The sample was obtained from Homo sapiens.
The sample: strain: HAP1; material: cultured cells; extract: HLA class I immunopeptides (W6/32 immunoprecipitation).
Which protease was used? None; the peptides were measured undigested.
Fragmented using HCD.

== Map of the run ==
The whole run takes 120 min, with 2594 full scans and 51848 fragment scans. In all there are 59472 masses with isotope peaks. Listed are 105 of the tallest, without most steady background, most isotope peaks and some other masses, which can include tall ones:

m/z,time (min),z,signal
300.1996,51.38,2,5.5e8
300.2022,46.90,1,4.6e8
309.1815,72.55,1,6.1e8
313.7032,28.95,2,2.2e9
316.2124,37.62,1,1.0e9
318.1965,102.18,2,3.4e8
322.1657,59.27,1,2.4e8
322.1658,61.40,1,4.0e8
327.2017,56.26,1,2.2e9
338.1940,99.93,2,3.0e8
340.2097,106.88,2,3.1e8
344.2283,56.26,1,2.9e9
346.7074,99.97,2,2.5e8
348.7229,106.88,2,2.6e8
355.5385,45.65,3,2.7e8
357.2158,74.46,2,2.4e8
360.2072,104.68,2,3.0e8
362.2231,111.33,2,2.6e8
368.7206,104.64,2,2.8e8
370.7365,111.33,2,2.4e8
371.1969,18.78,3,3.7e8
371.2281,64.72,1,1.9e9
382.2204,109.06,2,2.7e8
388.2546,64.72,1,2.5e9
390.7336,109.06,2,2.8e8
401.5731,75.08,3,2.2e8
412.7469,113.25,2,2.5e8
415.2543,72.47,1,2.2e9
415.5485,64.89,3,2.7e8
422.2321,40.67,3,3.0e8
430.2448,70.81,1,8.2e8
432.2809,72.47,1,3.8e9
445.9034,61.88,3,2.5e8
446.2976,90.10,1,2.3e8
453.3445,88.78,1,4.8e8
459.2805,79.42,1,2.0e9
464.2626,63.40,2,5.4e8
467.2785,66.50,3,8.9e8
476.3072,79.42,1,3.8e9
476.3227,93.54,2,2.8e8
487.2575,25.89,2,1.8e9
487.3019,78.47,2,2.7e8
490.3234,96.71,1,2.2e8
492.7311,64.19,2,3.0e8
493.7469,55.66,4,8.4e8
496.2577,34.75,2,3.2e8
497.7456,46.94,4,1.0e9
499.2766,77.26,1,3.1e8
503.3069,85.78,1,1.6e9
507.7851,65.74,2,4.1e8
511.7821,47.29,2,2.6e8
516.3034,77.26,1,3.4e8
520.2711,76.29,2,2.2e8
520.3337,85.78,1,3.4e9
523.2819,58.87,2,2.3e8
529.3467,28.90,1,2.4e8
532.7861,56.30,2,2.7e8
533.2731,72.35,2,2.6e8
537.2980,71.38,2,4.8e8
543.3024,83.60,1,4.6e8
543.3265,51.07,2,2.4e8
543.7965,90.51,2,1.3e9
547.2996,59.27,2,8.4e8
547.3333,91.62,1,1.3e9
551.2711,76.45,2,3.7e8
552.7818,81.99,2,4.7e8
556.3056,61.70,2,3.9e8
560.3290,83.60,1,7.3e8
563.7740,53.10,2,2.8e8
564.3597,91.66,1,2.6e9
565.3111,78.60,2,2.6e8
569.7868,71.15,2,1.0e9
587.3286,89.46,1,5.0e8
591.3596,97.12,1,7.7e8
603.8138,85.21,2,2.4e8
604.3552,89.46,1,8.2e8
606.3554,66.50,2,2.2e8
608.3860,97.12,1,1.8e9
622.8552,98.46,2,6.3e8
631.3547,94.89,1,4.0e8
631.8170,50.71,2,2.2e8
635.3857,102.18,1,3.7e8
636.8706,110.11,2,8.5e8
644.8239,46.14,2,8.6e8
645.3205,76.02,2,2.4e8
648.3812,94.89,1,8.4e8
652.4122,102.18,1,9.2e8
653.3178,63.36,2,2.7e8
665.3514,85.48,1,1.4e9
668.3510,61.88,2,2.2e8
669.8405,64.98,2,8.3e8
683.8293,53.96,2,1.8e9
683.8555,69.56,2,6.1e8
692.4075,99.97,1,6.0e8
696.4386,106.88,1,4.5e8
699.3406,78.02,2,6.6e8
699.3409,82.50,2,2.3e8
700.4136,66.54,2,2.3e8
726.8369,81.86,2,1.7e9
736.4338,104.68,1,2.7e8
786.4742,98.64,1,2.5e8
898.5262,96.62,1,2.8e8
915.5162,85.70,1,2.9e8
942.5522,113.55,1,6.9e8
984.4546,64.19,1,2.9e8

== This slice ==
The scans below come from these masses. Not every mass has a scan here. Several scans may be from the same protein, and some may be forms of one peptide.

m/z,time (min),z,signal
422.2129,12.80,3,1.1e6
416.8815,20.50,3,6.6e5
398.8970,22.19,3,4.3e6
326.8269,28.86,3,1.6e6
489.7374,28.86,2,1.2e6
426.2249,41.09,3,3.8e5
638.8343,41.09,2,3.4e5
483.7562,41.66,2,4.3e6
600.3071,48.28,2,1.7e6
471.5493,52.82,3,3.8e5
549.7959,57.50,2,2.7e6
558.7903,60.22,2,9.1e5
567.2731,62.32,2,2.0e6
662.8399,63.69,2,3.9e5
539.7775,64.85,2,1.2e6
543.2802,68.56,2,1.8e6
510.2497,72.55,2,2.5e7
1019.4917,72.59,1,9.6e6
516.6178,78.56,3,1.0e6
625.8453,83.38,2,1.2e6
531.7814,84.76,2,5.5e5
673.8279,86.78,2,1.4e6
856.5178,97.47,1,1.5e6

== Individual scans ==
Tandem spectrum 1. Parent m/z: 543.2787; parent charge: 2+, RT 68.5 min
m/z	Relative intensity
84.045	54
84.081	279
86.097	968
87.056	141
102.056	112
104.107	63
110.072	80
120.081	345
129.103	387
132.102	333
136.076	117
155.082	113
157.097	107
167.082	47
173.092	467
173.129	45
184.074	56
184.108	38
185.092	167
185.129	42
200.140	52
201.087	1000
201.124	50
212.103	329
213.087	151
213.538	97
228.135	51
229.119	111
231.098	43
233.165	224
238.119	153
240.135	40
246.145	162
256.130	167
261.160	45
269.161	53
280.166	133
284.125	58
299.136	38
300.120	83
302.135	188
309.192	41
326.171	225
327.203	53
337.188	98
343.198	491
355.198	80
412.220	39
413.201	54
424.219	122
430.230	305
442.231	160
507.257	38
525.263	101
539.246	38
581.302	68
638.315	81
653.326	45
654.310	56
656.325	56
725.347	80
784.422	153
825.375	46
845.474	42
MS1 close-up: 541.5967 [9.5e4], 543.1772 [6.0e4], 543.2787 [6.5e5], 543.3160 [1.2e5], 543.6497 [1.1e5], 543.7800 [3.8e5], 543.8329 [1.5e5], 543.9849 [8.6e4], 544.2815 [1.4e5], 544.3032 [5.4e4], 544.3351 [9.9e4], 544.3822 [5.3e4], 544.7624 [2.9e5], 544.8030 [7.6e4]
Peak annotations: 132.102 is y1; 246.145 is y2; 343.198 is y3; 430.230 is y4; 784.422 is y8; 201.087 is b2; 302.135 is b3; 656.325 is b7; 228.135 is y2-H2O; 229.119 is y2-NH3; 326.171 is y3-NH3; 412.220 is y4-H2O; 413.201 is y4-NH3; 284.125 is b3-H2O; 539.246 is b6-H2O; 638.315 is b7-H2O; 725.347 is b8-H2O; 173.092 is a2; 155.082 is internal PG; 157.097 is internal SP-CO; 167.082 is internal SP-H2O; 173.129 is internal TV-CO; 184.108 is internal PN-CO; 185.092 is internal SP; 201.124 is internal TV; 212.103 is internal PN; 213.087 is internal ET-H2O; 231.098 is internal ET; 238.119 is internal TPG-H2O; 256.130 is internal TPG; 299.136 is internal SPN; 355.198 is internal PGTV; 442.231 is internal PGTVS; 84.045 is immonium E-H2O; 86.097 is immonium L/I; 87.056 is immonium N; 102.056 is immonium E
Top hit: AETPGTVSPNL
Certainty: high, 99%

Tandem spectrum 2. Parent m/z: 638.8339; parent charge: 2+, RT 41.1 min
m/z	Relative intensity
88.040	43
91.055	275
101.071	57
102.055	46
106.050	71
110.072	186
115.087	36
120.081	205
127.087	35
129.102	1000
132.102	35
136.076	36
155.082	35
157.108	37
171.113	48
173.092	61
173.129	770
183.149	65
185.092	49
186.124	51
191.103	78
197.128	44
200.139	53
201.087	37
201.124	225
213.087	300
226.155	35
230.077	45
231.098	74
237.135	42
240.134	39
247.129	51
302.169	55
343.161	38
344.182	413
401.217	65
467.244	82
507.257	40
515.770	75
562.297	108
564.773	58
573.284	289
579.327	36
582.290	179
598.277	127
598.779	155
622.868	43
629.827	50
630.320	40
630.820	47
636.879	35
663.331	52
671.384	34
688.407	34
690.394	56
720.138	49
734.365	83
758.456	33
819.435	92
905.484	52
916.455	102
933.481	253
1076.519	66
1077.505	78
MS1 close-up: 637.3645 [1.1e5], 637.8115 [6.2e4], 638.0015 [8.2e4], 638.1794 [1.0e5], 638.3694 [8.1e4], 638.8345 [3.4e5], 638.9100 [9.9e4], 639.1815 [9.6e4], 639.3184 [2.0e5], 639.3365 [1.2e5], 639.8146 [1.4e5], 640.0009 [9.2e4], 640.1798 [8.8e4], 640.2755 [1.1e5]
Peak annotations: 132.102 is y1; 247.129 is y2; 344.182 is y3; 562.297 is b4; 690.394 is b5; 819.435 is b6; 933.481 is b7; 467.244 is b7++; 515.770 is b8++; 573.284 is b9++; 401.217 is b6-H2O++; 916.455 is b7-NH3; 507.257 is b8-NH3++; 564.773 is b9-NH3++; 905.484 is a7; 629.827 is parent-H2O++; 630.320 is parent-NH3++; 88.040 is immonium D; 102.055 is immonium E; 136.076 is immonium Y; 630.820 is parent-NH3++ isotope
Top hit: RLYEKENPDI
Certainty: high, 99%

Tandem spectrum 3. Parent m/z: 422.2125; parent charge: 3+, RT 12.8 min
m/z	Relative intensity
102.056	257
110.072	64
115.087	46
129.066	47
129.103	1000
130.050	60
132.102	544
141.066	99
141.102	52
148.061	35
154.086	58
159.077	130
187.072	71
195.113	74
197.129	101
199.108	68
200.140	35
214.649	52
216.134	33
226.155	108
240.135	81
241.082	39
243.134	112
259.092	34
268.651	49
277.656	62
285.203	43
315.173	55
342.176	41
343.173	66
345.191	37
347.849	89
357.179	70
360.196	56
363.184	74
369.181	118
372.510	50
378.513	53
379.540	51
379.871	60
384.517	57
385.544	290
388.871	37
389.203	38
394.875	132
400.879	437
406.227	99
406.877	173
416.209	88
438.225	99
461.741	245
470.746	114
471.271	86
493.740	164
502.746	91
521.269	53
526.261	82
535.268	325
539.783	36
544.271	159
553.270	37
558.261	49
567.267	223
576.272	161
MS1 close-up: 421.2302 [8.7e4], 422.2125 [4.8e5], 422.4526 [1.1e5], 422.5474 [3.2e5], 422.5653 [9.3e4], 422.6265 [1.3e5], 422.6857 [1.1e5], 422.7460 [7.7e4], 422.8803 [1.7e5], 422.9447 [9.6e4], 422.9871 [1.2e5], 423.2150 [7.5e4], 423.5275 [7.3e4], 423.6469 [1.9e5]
Peak annotations: 132.102 is y1; 539.783 is y8++; 187.072 is b2; 343.173 is b3; 471.271 is b4; 438.225 is b7++; 502.746 is b8++; 567.267 is b9++; 243.134 is y2-H2O; 493.740 is b8-H2O++; 558.261 is b9-H2O++; 159.077 is a2; 400.879 is parent-CH4SO+++; 416.209 is parent-H2O+++; 102.056 is immonium E
Top hit: GERKM(+15.99)EKEEL
Certainty: high, 99%

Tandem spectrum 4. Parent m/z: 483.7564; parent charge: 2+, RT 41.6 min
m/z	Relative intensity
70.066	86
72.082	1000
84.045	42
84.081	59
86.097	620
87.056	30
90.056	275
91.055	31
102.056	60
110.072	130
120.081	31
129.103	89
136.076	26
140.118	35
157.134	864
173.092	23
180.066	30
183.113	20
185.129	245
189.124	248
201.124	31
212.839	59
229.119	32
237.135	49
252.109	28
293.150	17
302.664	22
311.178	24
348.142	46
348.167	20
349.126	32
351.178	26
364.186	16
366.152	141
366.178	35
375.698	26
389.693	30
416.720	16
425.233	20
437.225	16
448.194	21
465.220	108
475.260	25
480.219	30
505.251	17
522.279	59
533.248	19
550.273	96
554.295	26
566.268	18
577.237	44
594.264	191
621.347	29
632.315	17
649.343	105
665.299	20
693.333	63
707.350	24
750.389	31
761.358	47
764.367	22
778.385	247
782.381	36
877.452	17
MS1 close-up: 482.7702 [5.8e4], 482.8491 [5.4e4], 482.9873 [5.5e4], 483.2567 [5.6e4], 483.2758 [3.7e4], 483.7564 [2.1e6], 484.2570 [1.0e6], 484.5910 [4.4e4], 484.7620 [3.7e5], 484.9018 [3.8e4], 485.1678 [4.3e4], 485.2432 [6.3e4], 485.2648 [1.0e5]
Peak annotations: 90.056 is y1; 189.124 is y2; 554.295 is y5; 782.381 is y7; 185.129 is b2; 550.273 is b5; 649.343 is b6; 778.385 is b7; 389.693 is b7++; 877.452 is b8; 764.367 is y7-H2O; 533.248 is b5-NH3; 632.315 is b6-NH3; 761.358 is b7-NH3; 157.134 is a2; 522.279 is a5; 621.347 is a6; 750.389 is a7; 201.124 is internal VE-CO; 229.119 is internal VE; 237.135 is internal HV; 252.109 is internal NH; 348.167 is internal HVE-H2O; 351.178 is internal NHV; 366.152 is internal NNH; 366.178 is internal HVE; 465.220 is internal NNHV; 480.219 is internal NHVE; 72.082 is immonium V; 84.045 is immonium E-H2O; 86.097 is immonium L/I; 87.056 is immonium N; 102.056 is immonium E; 110.072 is immonium H
Top hit: ALNNHVEVA
Certainty: high, 99%

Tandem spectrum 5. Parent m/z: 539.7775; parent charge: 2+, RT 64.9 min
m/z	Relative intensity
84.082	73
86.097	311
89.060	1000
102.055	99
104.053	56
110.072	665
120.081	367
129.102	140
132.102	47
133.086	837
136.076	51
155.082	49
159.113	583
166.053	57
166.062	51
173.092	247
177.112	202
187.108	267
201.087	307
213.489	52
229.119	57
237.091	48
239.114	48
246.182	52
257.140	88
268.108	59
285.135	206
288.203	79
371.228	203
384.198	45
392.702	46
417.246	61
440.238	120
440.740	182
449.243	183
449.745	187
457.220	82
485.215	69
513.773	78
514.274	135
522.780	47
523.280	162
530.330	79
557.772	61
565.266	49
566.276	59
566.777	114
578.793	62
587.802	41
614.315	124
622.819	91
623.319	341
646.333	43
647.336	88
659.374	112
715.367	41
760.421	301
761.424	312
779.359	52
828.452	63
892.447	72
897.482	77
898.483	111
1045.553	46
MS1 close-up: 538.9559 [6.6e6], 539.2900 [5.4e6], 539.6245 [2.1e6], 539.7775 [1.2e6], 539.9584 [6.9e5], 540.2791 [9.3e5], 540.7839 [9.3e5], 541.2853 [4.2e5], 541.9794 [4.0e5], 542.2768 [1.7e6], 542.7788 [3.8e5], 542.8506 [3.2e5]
Peak annotations: 246.182 is y2; 565.266 is y5; 779.359 is y7; 892.447 is y8; 187.108 is b2; 715.367 is y7-CH4SO; 828.452 is y8-CH4SO; 159.113 is a2; 84.082 is immonium K-NH3; 86.097 is immonium L/I; 104.053 is immonium M
Top hit: SVLDVDGM(+15.99)KV
Certainty: fairly high, 90%

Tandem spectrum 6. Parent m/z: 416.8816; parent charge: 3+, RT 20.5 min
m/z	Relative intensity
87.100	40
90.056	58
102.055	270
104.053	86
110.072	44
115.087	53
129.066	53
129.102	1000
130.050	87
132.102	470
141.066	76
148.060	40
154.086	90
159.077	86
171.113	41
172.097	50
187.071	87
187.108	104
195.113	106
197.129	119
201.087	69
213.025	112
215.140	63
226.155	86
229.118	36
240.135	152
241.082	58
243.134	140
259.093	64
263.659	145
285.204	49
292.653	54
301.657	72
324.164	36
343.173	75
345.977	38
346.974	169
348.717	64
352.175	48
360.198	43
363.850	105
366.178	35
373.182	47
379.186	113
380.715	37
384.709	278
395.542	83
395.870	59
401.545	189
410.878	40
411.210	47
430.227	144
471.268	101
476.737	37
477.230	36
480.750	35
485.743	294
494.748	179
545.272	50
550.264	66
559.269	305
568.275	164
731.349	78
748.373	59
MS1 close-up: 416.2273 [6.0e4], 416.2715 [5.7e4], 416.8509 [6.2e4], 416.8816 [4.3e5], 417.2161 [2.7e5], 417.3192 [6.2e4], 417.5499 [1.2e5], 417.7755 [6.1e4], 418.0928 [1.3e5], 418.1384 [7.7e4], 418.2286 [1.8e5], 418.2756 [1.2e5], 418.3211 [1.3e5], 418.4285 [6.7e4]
Against scan 3, this peptide measures about 15.99 Da lighter. Shared peaks include scan 3's b2, b3, b4 and y1. Shifted by that mass, divided by the ion's charge: that scan's b7++ to 430.227, b8++ to 494.748, b9++ to 559.269.
Peak annotations: 132.102 is y1; 324.164 is y5++; 187.071 is b2; 343.173 is b3; 471.268 is b4; 301.657 is b5++; 731.349 is b6; 366.178 is b6++; 430.227 is b7++; 494.748 is b8++; 559.269 is b9++; 243.134 is y2-H2O; 292.653 is b5-H2O++; 485.743 is b8-H2O++; 550.264 is b9-H2O++; 159.077 is a2; 410.878 is parent-H2O+++; 102.055 is immonium E; 104.053 is immonium M; 411.210 is parent-H2O+++ isotope
Top hit: GERKMEKEEL
Certainty: high, 99%

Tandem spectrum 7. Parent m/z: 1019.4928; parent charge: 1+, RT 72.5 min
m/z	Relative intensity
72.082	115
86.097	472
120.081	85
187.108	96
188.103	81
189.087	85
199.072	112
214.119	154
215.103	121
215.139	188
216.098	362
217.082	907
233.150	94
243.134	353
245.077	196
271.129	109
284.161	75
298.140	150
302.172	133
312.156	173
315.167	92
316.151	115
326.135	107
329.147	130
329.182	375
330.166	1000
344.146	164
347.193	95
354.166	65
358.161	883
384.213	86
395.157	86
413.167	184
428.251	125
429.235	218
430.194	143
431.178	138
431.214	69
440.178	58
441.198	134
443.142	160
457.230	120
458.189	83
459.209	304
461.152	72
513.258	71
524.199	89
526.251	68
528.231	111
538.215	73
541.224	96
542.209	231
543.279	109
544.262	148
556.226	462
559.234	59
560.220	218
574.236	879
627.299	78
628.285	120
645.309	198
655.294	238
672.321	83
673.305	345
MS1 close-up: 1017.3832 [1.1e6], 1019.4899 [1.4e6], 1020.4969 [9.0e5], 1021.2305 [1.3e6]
Peak annotations: 233.150 is y2; 347.193 is y3; 217.082 is b2; 330.166 is b3; 459.209 is b4; 574.236 is b5; 673.305 is b6; 215.139 is y2-H2O; 329.182 is y3-H2O; 428.251 is y4-H2O; 429.235 is y4-NH3; 543.279 is y5-H2O; 544.262 is y5-NH3; 672.321 is y6-H2O; 441.198 is b4-H2O; 556.226 is b5-H2O; 655.294 is b6-H2O; 189.087 is a2; 302.172 is a3; 431.214 is a4; 645.309 is a6; 187.108 is internal DV-CO; 188.103 is internal NT-CO; 214.119 is internal VN; 215.103 is internal DV; 216.098 is internal NT; 243.134 is internal EI; 245.077 is internal ED; 315.167 is internal VNT; 326.135 is internal EDV-H2O; 329.147 is internal DVN; 344.146 is internal EDV; 358.161 is internal IED; 430.194 is internal DVNT; 457.230 is internal IEDV; 458.189 is internal EDVN; 72.082 is immonium V; 86.097 is immonium L/I
Top hit: SEIEDVNTL
Certainty: high, 99%

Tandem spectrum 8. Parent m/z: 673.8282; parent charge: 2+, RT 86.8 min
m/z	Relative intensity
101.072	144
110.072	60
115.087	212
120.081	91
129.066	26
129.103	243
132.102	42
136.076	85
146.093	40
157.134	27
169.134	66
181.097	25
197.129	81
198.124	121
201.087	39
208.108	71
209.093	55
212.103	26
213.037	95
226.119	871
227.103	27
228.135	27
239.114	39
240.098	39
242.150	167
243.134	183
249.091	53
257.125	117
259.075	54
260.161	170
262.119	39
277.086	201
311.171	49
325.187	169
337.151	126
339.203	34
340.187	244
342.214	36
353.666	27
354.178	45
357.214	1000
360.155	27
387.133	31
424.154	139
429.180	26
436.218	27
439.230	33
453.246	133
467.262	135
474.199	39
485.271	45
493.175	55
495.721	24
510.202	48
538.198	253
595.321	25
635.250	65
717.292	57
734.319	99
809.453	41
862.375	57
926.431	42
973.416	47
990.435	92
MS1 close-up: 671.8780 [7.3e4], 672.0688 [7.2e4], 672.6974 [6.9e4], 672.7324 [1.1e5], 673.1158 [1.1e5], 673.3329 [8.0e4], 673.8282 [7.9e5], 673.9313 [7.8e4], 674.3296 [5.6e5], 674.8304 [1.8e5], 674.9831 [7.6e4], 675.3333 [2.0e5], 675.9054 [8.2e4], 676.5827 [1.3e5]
Peak annotations: 132.102 is y1; 260.161 is y2; 357.214 is y3; 485.271 is y4; 809.453 is y7; 277.086 is b2; 424.154 is b3; 538.198 is b4; 635.250 is b5; 734.319 is b6; 862.375 is b7; 990.435 is b8; 242.150 is y2-H2O; 243.134 is y2-NH3; 339.203 is y3-H2O; 340.187 is y3-NH3; 467.262 is y4-H2O; 259.075 is b2-H2O; 360.155 is b3-CH4SO; 474.199 is b4-CH4SO; 717.292 is b6-NH3; 973.416 is b8-NH3; 249.091 is a2; 510.202 is a4; 169.134 is internal PV-CO; 197.129 is internal PV; 198.124 is internal QP-CO; 212.103 is internal NP; 226.119 is internal QP; 228.135 is internal VQ; 257.125 is internal QQ; 262.119 is internal FN; 311.171 is internal NPV; 325.187 is internal PVQ; 354.178 is internal QQP; 439.230 is internal NPVQ; 453.246 is internal PVQQ; 101.072 is immonium Q; 120.081 is immonium F
Top hit: M(+15.99)EFNPVQQPQL
Certainty: high, 99%

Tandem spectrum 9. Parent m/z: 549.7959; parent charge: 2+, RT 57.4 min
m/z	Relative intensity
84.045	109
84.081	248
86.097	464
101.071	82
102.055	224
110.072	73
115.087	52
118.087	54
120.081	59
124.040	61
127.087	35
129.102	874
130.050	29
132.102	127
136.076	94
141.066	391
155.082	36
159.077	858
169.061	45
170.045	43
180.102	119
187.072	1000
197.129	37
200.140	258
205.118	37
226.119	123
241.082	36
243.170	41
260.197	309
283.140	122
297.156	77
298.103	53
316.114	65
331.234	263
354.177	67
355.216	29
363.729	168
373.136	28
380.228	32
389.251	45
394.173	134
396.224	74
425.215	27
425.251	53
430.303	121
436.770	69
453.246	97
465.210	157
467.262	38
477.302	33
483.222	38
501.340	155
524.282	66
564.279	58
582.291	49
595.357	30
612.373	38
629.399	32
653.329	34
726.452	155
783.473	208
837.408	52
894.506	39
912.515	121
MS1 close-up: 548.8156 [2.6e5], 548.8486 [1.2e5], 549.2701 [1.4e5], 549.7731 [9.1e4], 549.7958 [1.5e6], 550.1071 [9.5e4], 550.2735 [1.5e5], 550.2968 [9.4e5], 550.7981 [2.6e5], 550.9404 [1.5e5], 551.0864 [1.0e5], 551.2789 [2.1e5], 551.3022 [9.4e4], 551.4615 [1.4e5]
Peak annotations: 132.102 is y1; 260.197 is y2; 331.234 is y3; 430.303 is y4; 501.340 is y5; 629.399 is y6; 726.452 is y7; 363.729 is y7++; 783.473 is y8; 912.515 is y9; 187.072 is b2; 316.114 is b3; 373.136 is b4; 243.170 is y2-NH3; 612.373 is y6-NH3; 355.216 is y7-NH3++; 894.506 is y9-H2O; 169.061 is b2-H2O; 298.103 is b3-H2O; 159.077 is a2; 127.087 is internal GP-CO; 155.082 is internal GP; 200.140 is internal AK; 226.119 is internal PQ; 283.140 is internal GPQ; 297.156 is internal PQA; 354.177 is internal GPQA; 396.224 is internal PQAV; 467.262 is internal PQAVA; 595.357 is internal PQAVAK; 84.045 is immonium E-H2O; 84.081 is immonium K-NH3; 86.097 is immonium L/I; 101.071 is immonium Q; 102.055 is immonium E
Top hit: GEEGPQAVAKL
Certainty: high, 99%

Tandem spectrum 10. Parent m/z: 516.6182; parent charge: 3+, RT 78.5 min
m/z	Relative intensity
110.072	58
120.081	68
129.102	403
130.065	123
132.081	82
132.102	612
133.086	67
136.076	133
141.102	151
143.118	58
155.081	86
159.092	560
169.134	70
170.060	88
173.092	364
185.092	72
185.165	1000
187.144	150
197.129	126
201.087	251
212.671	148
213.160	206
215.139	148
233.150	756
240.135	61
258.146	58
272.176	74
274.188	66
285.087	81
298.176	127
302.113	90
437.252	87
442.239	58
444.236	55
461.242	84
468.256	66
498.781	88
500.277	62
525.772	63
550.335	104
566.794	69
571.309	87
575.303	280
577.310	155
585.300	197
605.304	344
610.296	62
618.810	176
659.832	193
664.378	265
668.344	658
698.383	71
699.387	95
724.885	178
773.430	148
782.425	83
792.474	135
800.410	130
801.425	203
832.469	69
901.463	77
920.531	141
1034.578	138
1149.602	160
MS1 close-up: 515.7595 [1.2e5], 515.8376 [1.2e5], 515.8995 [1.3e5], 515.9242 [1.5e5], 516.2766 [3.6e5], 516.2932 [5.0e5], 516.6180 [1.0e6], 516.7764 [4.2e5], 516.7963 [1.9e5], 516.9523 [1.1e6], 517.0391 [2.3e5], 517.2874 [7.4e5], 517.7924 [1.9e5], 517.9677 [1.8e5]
Peak annotations: 274.188 is y2; 437.252 is y3; 550.335 is y4; 664.378 is y5; 792.474 is y6; 920.531 is y8; 1034.578 is y9; 1149.602 is y10; 575.303 is y10++; 668.344 is y11++; 724.885 is y12++; 213.160 is b2; 566.794 is y10-NH3++; 659.832 is y11-NH3++; 610.296 is b5-H2O; 185.165 is a2; 136.076 is immonium Y; 159.092 is immonium W
Top hit: VLWDNGAKNLYRV
Certainty: high, 99%

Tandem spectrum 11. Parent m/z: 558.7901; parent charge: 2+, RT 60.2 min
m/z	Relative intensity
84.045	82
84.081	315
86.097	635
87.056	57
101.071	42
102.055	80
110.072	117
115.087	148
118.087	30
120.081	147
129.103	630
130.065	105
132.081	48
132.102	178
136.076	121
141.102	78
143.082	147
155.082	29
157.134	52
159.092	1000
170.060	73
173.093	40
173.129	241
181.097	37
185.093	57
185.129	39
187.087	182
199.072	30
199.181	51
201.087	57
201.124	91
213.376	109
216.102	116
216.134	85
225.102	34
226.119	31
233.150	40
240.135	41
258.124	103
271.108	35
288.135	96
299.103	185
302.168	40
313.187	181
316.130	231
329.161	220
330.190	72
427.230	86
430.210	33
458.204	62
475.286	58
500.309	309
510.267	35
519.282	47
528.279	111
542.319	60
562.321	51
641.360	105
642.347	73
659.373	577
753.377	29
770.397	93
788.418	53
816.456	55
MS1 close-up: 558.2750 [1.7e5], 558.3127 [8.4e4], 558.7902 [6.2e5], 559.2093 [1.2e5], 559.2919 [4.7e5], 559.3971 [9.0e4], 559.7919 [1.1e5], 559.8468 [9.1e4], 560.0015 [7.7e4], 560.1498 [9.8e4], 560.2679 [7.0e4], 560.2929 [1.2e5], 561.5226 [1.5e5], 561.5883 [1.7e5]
Peak annotations: 132.102 is y1; 233.150 is y2; 475.286 is y4; 562.321 is y5; 659.373 is y6; 330.190 is y6++; 788.418 is y7; 143.082 is b2; 329.161 is b3; 458.204 is b4; 641.360 is y6-H2O; 642.347 is y6-NH3; 115.087 is a2; 430.210 is a4; 185.093 is internal PS; 216.134 is internal SK; 258.124 is internal AW; 288.135 is internal WE-CO; 313.187 is internal PSK; 316.130 is internal WE; 427.230 is internal PSKN; 528.279 is internal PSKNT; 84.045 is immonium E-H2O; 84.081 is immonium K-NH3; 86.097 is immonium L/I; 87.056 is immonium N; 102.055 is immonium E; 159.092 is immonium W
Top hit: AAWEPSKNTL
Certainty: high, 99%

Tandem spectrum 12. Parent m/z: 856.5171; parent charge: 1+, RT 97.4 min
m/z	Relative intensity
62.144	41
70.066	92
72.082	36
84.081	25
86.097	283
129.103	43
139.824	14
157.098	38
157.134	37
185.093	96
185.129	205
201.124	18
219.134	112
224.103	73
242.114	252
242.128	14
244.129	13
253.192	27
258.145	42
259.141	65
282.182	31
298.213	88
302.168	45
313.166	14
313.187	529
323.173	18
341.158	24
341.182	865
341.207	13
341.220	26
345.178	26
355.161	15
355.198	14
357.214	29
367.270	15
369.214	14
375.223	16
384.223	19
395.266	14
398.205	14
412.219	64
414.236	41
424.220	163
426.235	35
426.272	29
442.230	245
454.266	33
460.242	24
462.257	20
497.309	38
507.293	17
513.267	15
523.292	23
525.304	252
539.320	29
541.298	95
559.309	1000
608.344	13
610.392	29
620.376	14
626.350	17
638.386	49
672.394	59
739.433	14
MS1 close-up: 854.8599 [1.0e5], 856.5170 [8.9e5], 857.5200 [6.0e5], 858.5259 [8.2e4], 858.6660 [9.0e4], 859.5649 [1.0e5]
Peak annotations: 219.134 is y2; 375.223 is y4; 462.257 is y5; 559.309 is y6; 672.394 is y7; 185.129 is b2; 298.213 is b3; 395.266 is b4; 539.320 is b6; 638.386 is b7; 739.433 is b8; 201.124 is y2-H2O; 357.214 is y4-H2O; 541.298 is y6-H2O; 620.376 is b7-H2O; 157.134 is a2; 367.270 is a4; 610.392 is a7; 224.103 is internal PSG-H2O; 242.114 is internal PSG; 244.129 is internal SGV; 258.145 is internal GVT; 341.182 is internal PSGV; 345.178 is internal SGVT; 355.198 is internal IPSG; 442.230 is internal PSGVT; 70.066 is immonium P; 72.082 is immonium V; 86.097 is immonium L/I
Top hit: ALIPSGVTV
Certainty: high, 99%

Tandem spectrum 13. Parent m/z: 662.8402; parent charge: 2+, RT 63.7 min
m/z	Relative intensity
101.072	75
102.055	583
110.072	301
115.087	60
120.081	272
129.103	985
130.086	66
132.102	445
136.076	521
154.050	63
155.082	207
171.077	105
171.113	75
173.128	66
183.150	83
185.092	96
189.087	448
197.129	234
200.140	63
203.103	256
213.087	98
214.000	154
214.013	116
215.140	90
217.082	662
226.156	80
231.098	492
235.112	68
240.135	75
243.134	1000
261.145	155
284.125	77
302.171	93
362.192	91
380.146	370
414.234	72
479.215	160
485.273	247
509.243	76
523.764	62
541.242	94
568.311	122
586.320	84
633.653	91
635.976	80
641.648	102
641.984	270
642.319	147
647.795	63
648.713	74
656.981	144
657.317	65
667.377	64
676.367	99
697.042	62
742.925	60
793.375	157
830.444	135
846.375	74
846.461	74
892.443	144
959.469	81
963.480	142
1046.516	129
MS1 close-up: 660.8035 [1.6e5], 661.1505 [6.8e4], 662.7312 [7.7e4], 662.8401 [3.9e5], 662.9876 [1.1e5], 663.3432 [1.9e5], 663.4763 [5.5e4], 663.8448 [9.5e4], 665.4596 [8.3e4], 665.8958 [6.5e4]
Peak annotations: 132.102 is y1; 261.145 is y2; 362.192 is y3; 846.461 is y8; 217.082 is b2; 380.146 is b3; 479.215 is b4; 793.375 is b7; 892.443 is b8; 963.480 is b9; 243.134 is y2-H2O; 1046.516 is b10-H2O; 523.764 is b10-H2O++; 189.087 is a2; 414.234 is internal VKGE; 102.055 is immonium E; 136.076 is immonium Y
Top hit: SEYVKGEVATEL
Certainty: high, 99%

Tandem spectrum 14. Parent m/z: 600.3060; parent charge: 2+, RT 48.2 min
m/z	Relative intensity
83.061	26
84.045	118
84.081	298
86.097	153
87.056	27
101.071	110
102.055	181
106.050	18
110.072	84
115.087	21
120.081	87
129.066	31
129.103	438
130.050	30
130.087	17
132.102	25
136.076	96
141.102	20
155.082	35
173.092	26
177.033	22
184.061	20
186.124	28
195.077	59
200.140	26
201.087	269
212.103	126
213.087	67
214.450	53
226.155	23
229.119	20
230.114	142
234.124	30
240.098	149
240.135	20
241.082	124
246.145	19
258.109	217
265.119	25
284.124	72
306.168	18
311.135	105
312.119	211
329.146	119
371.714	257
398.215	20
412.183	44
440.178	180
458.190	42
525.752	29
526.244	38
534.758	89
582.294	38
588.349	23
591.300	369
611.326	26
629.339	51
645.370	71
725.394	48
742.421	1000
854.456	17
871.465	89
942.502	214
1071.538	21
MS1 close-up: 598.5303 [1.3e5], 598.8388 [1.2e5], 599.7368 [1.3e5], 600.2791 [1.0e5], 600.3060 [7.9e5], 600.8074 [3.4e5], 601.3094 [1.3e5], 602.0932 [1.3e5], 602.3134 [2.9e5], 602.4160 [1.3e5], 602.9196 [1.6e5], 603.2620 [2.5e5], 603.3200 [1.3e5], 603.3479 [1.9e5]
Peak annotations: 132.102 is y1; 246.145 is y2; 588.349 is y5; 645.370 is y6; 742.421 is y7; 371.714 is y7++; 871.465 is y8; 942.502 is y9; 1071.538 is y10; 258.109 is b2; 329.146 is b3; 458.190 is b4; 534.758 is b10++; 229.119 is y2-NH3; 725.394 is y7-NH3; 240.098 is b2-H2O; 241.082 is b2-NH3; 311.135 is b3-H2O; 312.119 is b3-NH3; 440.178 is b4-H2O; 525.752 is b10-H2O++; 526.244 is b10-NH3++; 101.071 is a1; 230.114 is a2; 591.300 is parent-H2O++; 155.082 is internal PG; 173.092 is internal EA-CO; 201.087 is internal EA; 284.124 is internal EPG; 398.215 is internal PGSR; 611.326 is internal PGSRVN; 84.045 is immonium E-H2O; 86.097 is immonium L/I; 87.056 is immonium N; 102.055 is immonium E
Top hit: QEAEPGSRVNL
Certainty: high, 99%

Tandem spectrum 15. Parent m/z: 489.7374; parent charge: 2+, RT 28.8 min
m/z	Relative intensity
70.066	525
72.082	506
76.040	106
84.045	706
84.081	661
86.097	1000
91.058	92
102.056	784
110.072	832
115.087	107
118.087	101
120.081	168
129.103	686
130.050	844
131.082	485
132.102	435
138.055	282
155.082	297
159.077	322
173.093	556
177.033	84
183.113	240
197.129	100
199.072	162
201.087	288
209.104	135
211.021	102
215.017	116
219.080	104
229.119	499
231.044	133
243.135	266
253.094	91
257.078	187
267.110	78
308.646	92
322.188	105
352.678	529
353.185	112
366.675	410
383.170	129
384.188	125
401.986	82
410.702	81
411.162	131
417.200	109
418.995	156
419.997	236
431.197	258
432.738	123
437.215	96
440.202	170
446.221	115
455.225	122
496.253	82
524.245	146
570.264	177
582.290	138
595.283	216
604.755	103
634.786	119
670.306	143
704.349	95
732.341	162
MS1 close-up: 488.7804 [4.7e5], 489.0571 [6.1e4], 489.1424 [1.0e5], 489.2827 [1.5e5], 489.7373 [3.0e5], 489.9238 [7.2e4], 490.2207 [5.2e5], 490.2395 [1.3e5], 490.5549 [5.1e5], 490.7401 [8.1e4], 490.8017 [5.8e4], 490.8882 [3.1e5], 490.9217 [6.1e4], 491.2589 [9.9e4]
Peak annotations: 118.087 is y1; 384.188 is y3; 455.225 is y4; 353.185 is y6++; 410.702 is y7++; 446.221 is y8++; 159.077 is b2; 411.162 is b4; 524.245 is b5; 595.283 is b6; 732.341 is b7; 366.675 is b7++; 431.197 is b8++; 229.119 is y2-H2O; 437.215 is y4-H2O; 131.082 is a2; 383.170 is a4; 496.253 is a5; 704.349 is a7; 322.188 is internal HLA; 72.082 is immonium V; 84.045 is immonium E-H2O; 86.097 is immonium L/I; 102.056 is immonium E; 110.072 is immonium H
Top hit: SADHLAHEV
Certainty: high, 99%

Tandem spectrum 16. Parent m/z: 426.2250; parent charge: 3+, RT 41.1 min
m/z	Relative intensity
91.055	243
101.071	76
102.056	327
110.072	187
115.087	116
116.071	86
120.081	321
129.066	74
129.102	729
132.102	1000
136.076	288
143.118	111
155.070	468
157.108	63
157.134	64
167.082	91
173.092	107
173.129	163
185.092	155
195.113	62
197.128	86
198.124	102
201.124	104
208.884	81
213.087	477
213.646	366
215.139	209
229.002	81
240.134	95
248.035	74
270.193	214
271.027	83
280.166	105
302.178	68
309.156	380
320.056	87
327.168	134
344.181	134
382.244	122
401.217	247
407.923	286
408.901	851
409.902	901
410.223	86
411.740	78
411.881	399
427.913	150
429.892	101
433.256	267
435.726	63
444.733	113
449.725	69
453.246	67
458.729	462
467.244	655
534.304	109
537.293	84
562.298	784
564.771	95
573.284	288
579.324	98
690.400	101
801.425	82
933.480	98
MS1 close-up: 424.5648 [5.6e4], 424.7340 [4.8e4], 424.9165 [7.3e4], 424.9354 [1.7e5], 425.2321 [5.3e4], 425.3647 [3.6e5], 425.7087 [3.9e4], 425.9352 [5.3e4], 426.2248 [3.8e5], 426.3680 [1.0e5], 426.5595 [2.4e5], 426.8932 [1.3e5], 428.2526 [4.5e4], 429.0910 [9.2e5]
Same neutral mass as scan 2, in a different charge state and at about the same time. Recurring here: that scan's b4, b5, b7, b7++, b9++, y1 and y3.
Peak annotations: 132.102 is y1; 344.181 is y3; 270.193 is b2; 433.256 is b3; 562.298 is b4; 690.400 is b5; 410.223 is b6++; 933.480 is b7; 467.244 is b7++; 573.284 is b9++; 801.425 is b6-H2O; 401.217 is b6-H2O++; 458.729 is b7-NH3++; 564.771 is b9-NH3++; 534.304 is a4; 102.056 is immonium E; 136.076 is immonium Y
Top hit: RLYEKENPDI
Certainty: high, 99%

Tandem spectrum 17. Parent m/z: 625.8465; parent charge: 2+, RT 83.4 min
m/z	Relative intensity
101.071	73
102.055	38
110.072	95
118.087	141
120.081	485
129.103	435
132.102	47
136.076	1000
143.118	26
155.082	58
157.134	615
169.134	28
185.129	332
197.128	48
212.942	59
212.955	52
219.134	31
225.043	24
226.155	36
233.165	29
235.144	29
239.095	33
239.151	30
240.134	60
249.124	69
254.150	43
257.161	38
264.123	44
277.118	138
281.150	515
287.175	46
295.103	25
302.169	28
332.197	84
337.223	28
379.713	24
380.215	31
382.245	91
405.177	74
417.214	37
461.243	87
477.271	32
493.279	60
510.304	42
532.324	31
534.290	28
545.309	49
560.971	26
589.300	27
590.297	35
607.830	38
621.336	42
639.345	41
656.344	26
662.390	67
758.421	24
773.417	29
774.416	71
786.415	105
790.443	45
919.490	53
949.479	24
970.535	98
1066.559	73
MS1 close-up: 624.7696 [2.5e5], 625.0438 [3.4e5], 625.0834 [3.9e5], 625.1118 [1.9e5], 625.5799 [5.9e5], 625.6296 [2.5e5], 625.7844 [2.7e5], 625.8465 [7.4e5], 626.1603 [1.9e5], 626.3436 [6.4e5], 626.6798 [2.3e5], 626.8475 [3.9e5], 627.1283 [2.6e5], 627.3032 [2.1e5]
Peak annotations: 118.087 is y1; 281.150 is y2; 380.215 is y3; 477.271 is y4; 534.290 is y5; 662.390 is y6; 790.443 is y7; 919.490 is y8; 1066.559 is y9; 185.129 is b2; 332.197 is b3; 461.243 is b4; 589.300 is b5; 774.416 is b7; 970.535 is b9; 773.417 is y7-NH3; 157.134 is a2; 155.082 is internal GP; 169.134 is internal PV-CO; 197.128 is internal PV; 249.124 is internal FE-CO; 254.150 is internal GPV; 257.161 is internal QK; 277.118 is internal FE; 382.245 is internal KGPV; 405.177 is internal FEQ; 417.214 is internal GPVY; 101.071 is immonium Q; 102.055 is immonium E; 120.081 is immonium F; 136.076 is immonium Y
Top hit: ALFEQKGPVYV
Certainty: high, 99%

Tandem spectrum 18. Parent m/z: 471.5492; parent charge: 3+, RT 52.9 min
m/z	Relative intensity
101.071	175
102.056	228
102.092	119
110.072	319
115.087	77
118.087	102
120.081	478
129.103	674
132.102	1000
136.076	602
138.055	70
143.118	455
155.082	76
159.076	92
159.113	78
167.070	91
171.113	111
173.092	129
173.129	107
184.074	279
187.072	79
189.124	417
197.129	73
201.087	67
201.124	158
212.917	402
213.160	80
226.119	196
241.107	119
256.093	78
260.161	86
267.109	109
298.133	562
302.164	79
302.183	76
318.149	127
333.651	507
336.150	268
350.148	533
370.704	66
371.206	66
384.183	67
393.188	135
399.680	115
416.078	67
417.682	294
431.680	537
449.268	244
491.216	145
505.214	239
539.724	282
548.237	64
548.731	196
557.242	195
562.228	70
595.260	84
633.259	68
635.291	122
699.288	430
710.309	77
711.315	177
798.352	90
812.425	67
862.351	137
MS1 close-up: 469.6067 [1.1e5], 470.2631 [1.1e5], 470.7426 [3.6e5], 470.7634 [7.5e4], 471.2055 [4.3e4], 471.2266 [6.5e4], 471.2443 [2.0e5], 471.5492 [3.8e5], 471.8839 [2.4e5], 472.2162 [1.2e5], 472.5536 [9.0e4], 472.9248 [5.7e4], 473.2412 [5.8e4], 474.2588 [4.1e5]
Peak annotations: 132.102 is y1; 189.124 is y2; 562.228 is b4; 699.288 is b5; 350.148 is b5++; 862.351 is b6; 431.680 is b6++; 505.214 is b7++; 548.731 is b8++; 171.113 is y2-H2O; 635.291 is b5-CH4SO; 798.352 is b6-CH4SO; 539.724 is b8-H2O++; 101.071 is immonium Q; 102.056 is immonium E; 110.072 is immonium H; 120.081 is immonium F; 136.076 is immonium Y
Top hit: REM(+15.99)EHYFSQGL
Certainty: high, 99%

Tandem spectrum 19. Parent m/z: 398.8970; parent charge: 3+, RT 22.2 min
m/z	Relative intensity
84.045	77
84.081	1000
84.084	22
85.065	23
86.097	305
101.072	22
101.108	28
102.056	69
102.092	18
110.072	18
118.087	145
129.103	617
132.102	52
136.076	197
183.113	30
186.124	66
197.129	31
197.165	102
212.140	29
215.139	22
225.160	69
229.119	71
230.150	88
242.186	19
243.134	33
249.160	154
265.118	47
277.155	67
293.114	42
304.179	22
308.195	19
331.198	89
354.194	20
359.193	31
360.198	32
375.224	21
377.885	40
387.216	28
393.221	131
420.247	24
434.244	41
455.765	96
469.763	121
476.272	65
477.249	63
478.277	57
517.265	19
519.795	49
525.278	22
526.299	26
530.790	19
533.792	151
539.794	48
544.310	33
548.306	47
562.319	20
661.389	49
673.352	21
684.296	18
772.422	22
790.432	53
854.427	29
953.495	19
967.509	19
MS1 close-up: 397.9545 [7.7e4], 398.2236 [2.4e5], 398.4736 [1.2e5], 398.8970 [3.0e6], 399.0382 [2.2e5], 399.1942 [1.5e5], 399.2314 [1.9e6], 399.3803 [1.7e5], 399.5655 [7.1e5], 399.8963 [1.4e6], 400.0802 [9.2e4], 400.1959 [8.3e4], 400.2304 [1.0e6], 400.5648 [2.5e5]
Peak annotations: 118.087 is y1; 375.224 is y3; 476.272 is y4; 661.389 is y6; 331.198 is y6++; 790.432 is y7; 953.495 is y8; 477.249 is y8++; 533.792 is y9++; 242.186 is b2; 229.119 is y2-H2O; 772.422 is y7-H2O; 525.278 is y9-NH3++; 225.160 is b2-NH3; 517.265 is b4-NH3; 530.790 is b9-NH3++; 101.108 is a1; 393.221 is parent-NH3+++; 359.193 is internal TKE; 84.045 is immonium E-H2O; 84.081 is immonium K-NH3; 86.097 is immonium L/I; 102.056 is immonium E; 136.076 is immonium Y
Top hit: KLYEGKTKEV
Certainty: high, 99%

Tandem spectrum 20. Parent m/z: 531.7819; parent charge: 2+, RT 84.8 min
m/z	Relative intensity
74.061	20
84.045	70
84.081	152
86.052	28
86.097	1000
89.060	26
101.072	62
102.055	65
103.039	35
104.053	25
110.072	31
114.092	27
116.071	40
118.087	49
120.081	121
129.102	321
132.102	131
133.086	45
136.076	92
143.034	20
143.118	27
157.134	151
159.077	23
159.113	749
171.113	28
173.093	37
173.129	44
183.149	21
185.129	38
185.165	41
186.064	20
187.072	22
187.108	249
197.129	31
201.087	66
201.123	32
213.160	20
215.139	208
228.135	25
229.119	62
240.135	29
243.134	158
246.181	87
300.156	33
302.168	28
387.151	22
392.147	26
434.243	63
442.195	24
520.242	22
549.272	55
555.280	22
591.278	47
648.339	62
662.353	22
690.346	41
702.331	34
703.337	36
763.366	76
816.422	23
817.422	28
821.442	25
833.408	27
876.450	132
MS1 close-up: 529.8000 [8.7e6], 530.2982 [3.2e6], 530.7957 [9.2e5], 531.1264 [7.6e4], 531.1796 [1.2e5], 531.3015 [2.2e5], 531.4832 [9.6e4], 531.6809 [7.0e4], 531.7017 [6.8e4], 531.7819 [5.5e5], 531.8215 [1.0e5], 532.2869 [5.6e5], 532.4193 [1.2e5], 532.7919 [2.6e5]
Relative to scan 5, the neutral mass is about 15.99 Da lighter. The peaks in common include scan 5's b2 and y2. Moved by the same mass: that scan's y5 to 549.272, y7 to 763.366, y8 to 876.450.
Peak annotations: 118.087 is y1; 246.181 is y2; 434.243 is y4; 549.272 is y5; 648.339 is y6; 763.366 is y7; 876.450 is y8; 187.108 is b2; 159.113 is a2; 185.165 is internal VL-CO; 201.123 is internal LD-CO; 213.160 is internal VL; 229.119 is internal LD; 387.151 is internal DVDG; 84.081 is immonium K-NH3; 86.097 is immonium L/I; 104.053 is immonium M
Top hit: SVLDVDGMKV
Certainty: high, 99%

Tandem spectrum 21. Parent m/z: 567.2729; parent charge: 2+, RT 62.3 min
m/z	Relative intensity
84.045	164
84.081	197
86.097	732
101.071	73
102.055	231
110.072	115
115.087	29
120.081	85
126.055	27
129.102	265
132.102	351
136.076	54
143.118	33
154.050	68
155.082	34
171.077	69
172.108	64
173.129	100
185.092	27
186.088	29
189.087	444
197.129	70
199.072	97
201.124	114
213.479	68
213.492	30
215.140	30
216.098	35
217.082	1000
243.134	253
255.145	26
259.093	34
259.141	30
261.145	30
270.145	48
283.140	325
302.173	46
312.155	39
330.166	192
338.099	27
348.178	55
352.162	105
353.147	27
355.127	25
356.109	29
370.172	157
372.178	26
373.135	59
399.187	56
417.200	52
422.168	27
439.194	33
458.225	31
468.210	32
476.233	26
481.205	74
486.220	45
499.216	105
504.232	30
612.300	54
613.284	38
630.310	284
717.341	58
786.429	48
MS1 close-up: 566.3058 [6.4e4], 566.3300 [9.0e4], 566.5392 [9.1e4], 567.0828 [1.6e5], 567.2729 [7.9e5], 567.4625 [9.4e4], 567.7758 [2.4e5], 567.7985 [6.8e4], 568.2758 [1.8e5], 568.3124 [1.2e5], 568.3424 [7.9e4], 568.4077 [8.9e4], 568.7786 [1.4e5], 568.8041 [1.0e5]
Peak annotations: 132.102 is y1; 261.145 is y2; 348.178 is y3; 476.233 is y4; 630.310 is y6; 717.341 is y7; 217.082 is b2; 330.166 is b3; 417.200 is b4; 504.232 is b5; 243.134 is y2-H2O; 458.225 is y4-H2O; 612.300 is y6-H2O; 613.284 is y6-NH3; 199.072 is b2-H2O; 312.155 is b3-H2O; 399.187 is b4-H2O; 486.220 is b5-H2O; 189.087 is a2; 302.173 is a3; 155.082 is internal PG; 173.129 is internal LS-CO; 185.092 is internal SP; 186.088 is internal GQ; 201.124 is internal LS; 216.098 is internal QS; 283.140 is internal PGQ; 370.172 is internal SPGQ; 499.216 is internal PGQSE; 84.045 is immonium E-H2O; 86.097 is immonium L/I; 101.071 is immonium Q; 102.055 is immonium E
Top hit: SELSSPGQSEL
Certainty: high, 99%

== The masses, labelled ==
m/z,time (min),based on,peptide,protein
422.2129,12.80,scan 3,GERKM(+15.99)EKEEL,ANAPC5
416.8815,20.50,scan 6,GERKMEKEEL,ANAPC5
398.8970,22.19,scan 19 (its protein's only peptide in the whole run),KLYEGKTKEV,PAICS (rests on one peptide)
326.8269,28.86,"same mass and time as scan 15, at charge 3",SADHLAHEV,PGM3
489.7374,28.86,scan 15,SADHLAHEV,PGM3
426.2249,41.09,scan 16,RLYEKENPDI,WBP11
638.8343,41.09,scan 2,RLYEKENPDI,WBP11
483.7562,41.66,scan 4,ALNNHVEVA,MIB1
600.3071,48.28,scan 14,QEAEPGSRVNL,ZXDC
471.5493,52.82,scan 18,REM(+15.99)EHYFSQGL,PGM3
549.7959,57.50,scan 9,GEEGPQAVAKL,ESPL1
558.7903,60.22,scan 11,AAWEPSKNTL,MIB1
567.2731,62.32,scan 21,SELSSPGQSEL,ZXDC
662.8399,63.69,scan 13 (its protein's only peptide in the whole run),SEYVKGEVATEL,PJA1 (rests on one peptide)
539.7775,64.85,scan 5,SVLDVDGM(+15.99)KV,SYNJ2
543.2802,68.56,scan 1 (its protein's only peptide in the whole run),AETPGTVSPNL,TSC22D2 (rests on one peptide)
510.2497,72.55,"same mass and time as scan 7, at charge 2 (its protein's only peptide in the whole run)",SEIEDVNTL,FKBP15 (rests on one peptide)
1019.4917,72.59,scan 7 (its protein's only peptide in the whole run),SEIEDVNTL,FKBP15 (rests on one peptide)
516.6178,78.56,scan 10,VLWDNGAKNLYRV,MIB1
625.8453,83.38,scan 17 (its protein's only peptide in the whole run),ALFEQKGPVYV,ATP1B3 (rests on one peptide)
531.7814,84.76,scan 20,SVLDVDGMKV,SYNJ2
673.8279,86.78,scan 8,M(+15.99)EFNPVQQPQL,WBP11
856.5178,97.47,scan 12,ALIPSGVTV,ESPL1

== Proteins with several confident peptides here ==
- Scans 2, 8 and 16: 2 peptides of WW domain-binding protein 11 (WBP11, Q9Y2W2). These scans cover residues 63-73 and 94-103 of its 641 residues.
- Scans 4, 10 and 11: 3 peptides of E3 ubiquitin-protein ligase MIB1 (MIB1, Q86YT6). These scans cover residues 195-207, 640-648 and 729-738 of its 1006 residues.
- Scans 9 and 12: 2 peptides of Separin (ESPL1, Q14674). These scans cover residues 304-314 and 1700-1708 of its 2120 residues.
- Scans 14 and 21: 2 peptides of Zinc finger protein ZXDC (ZXDC, Q2QGD7). These scans cover residues 94-104 and 496-506 of its 858 residues.
- Scans 15 and 18: 2 peptides of Phosphoacetylglucosamine mutase (PGM3, O95394). These scans cover residues 222-232 and 515-523 of its 542 residues.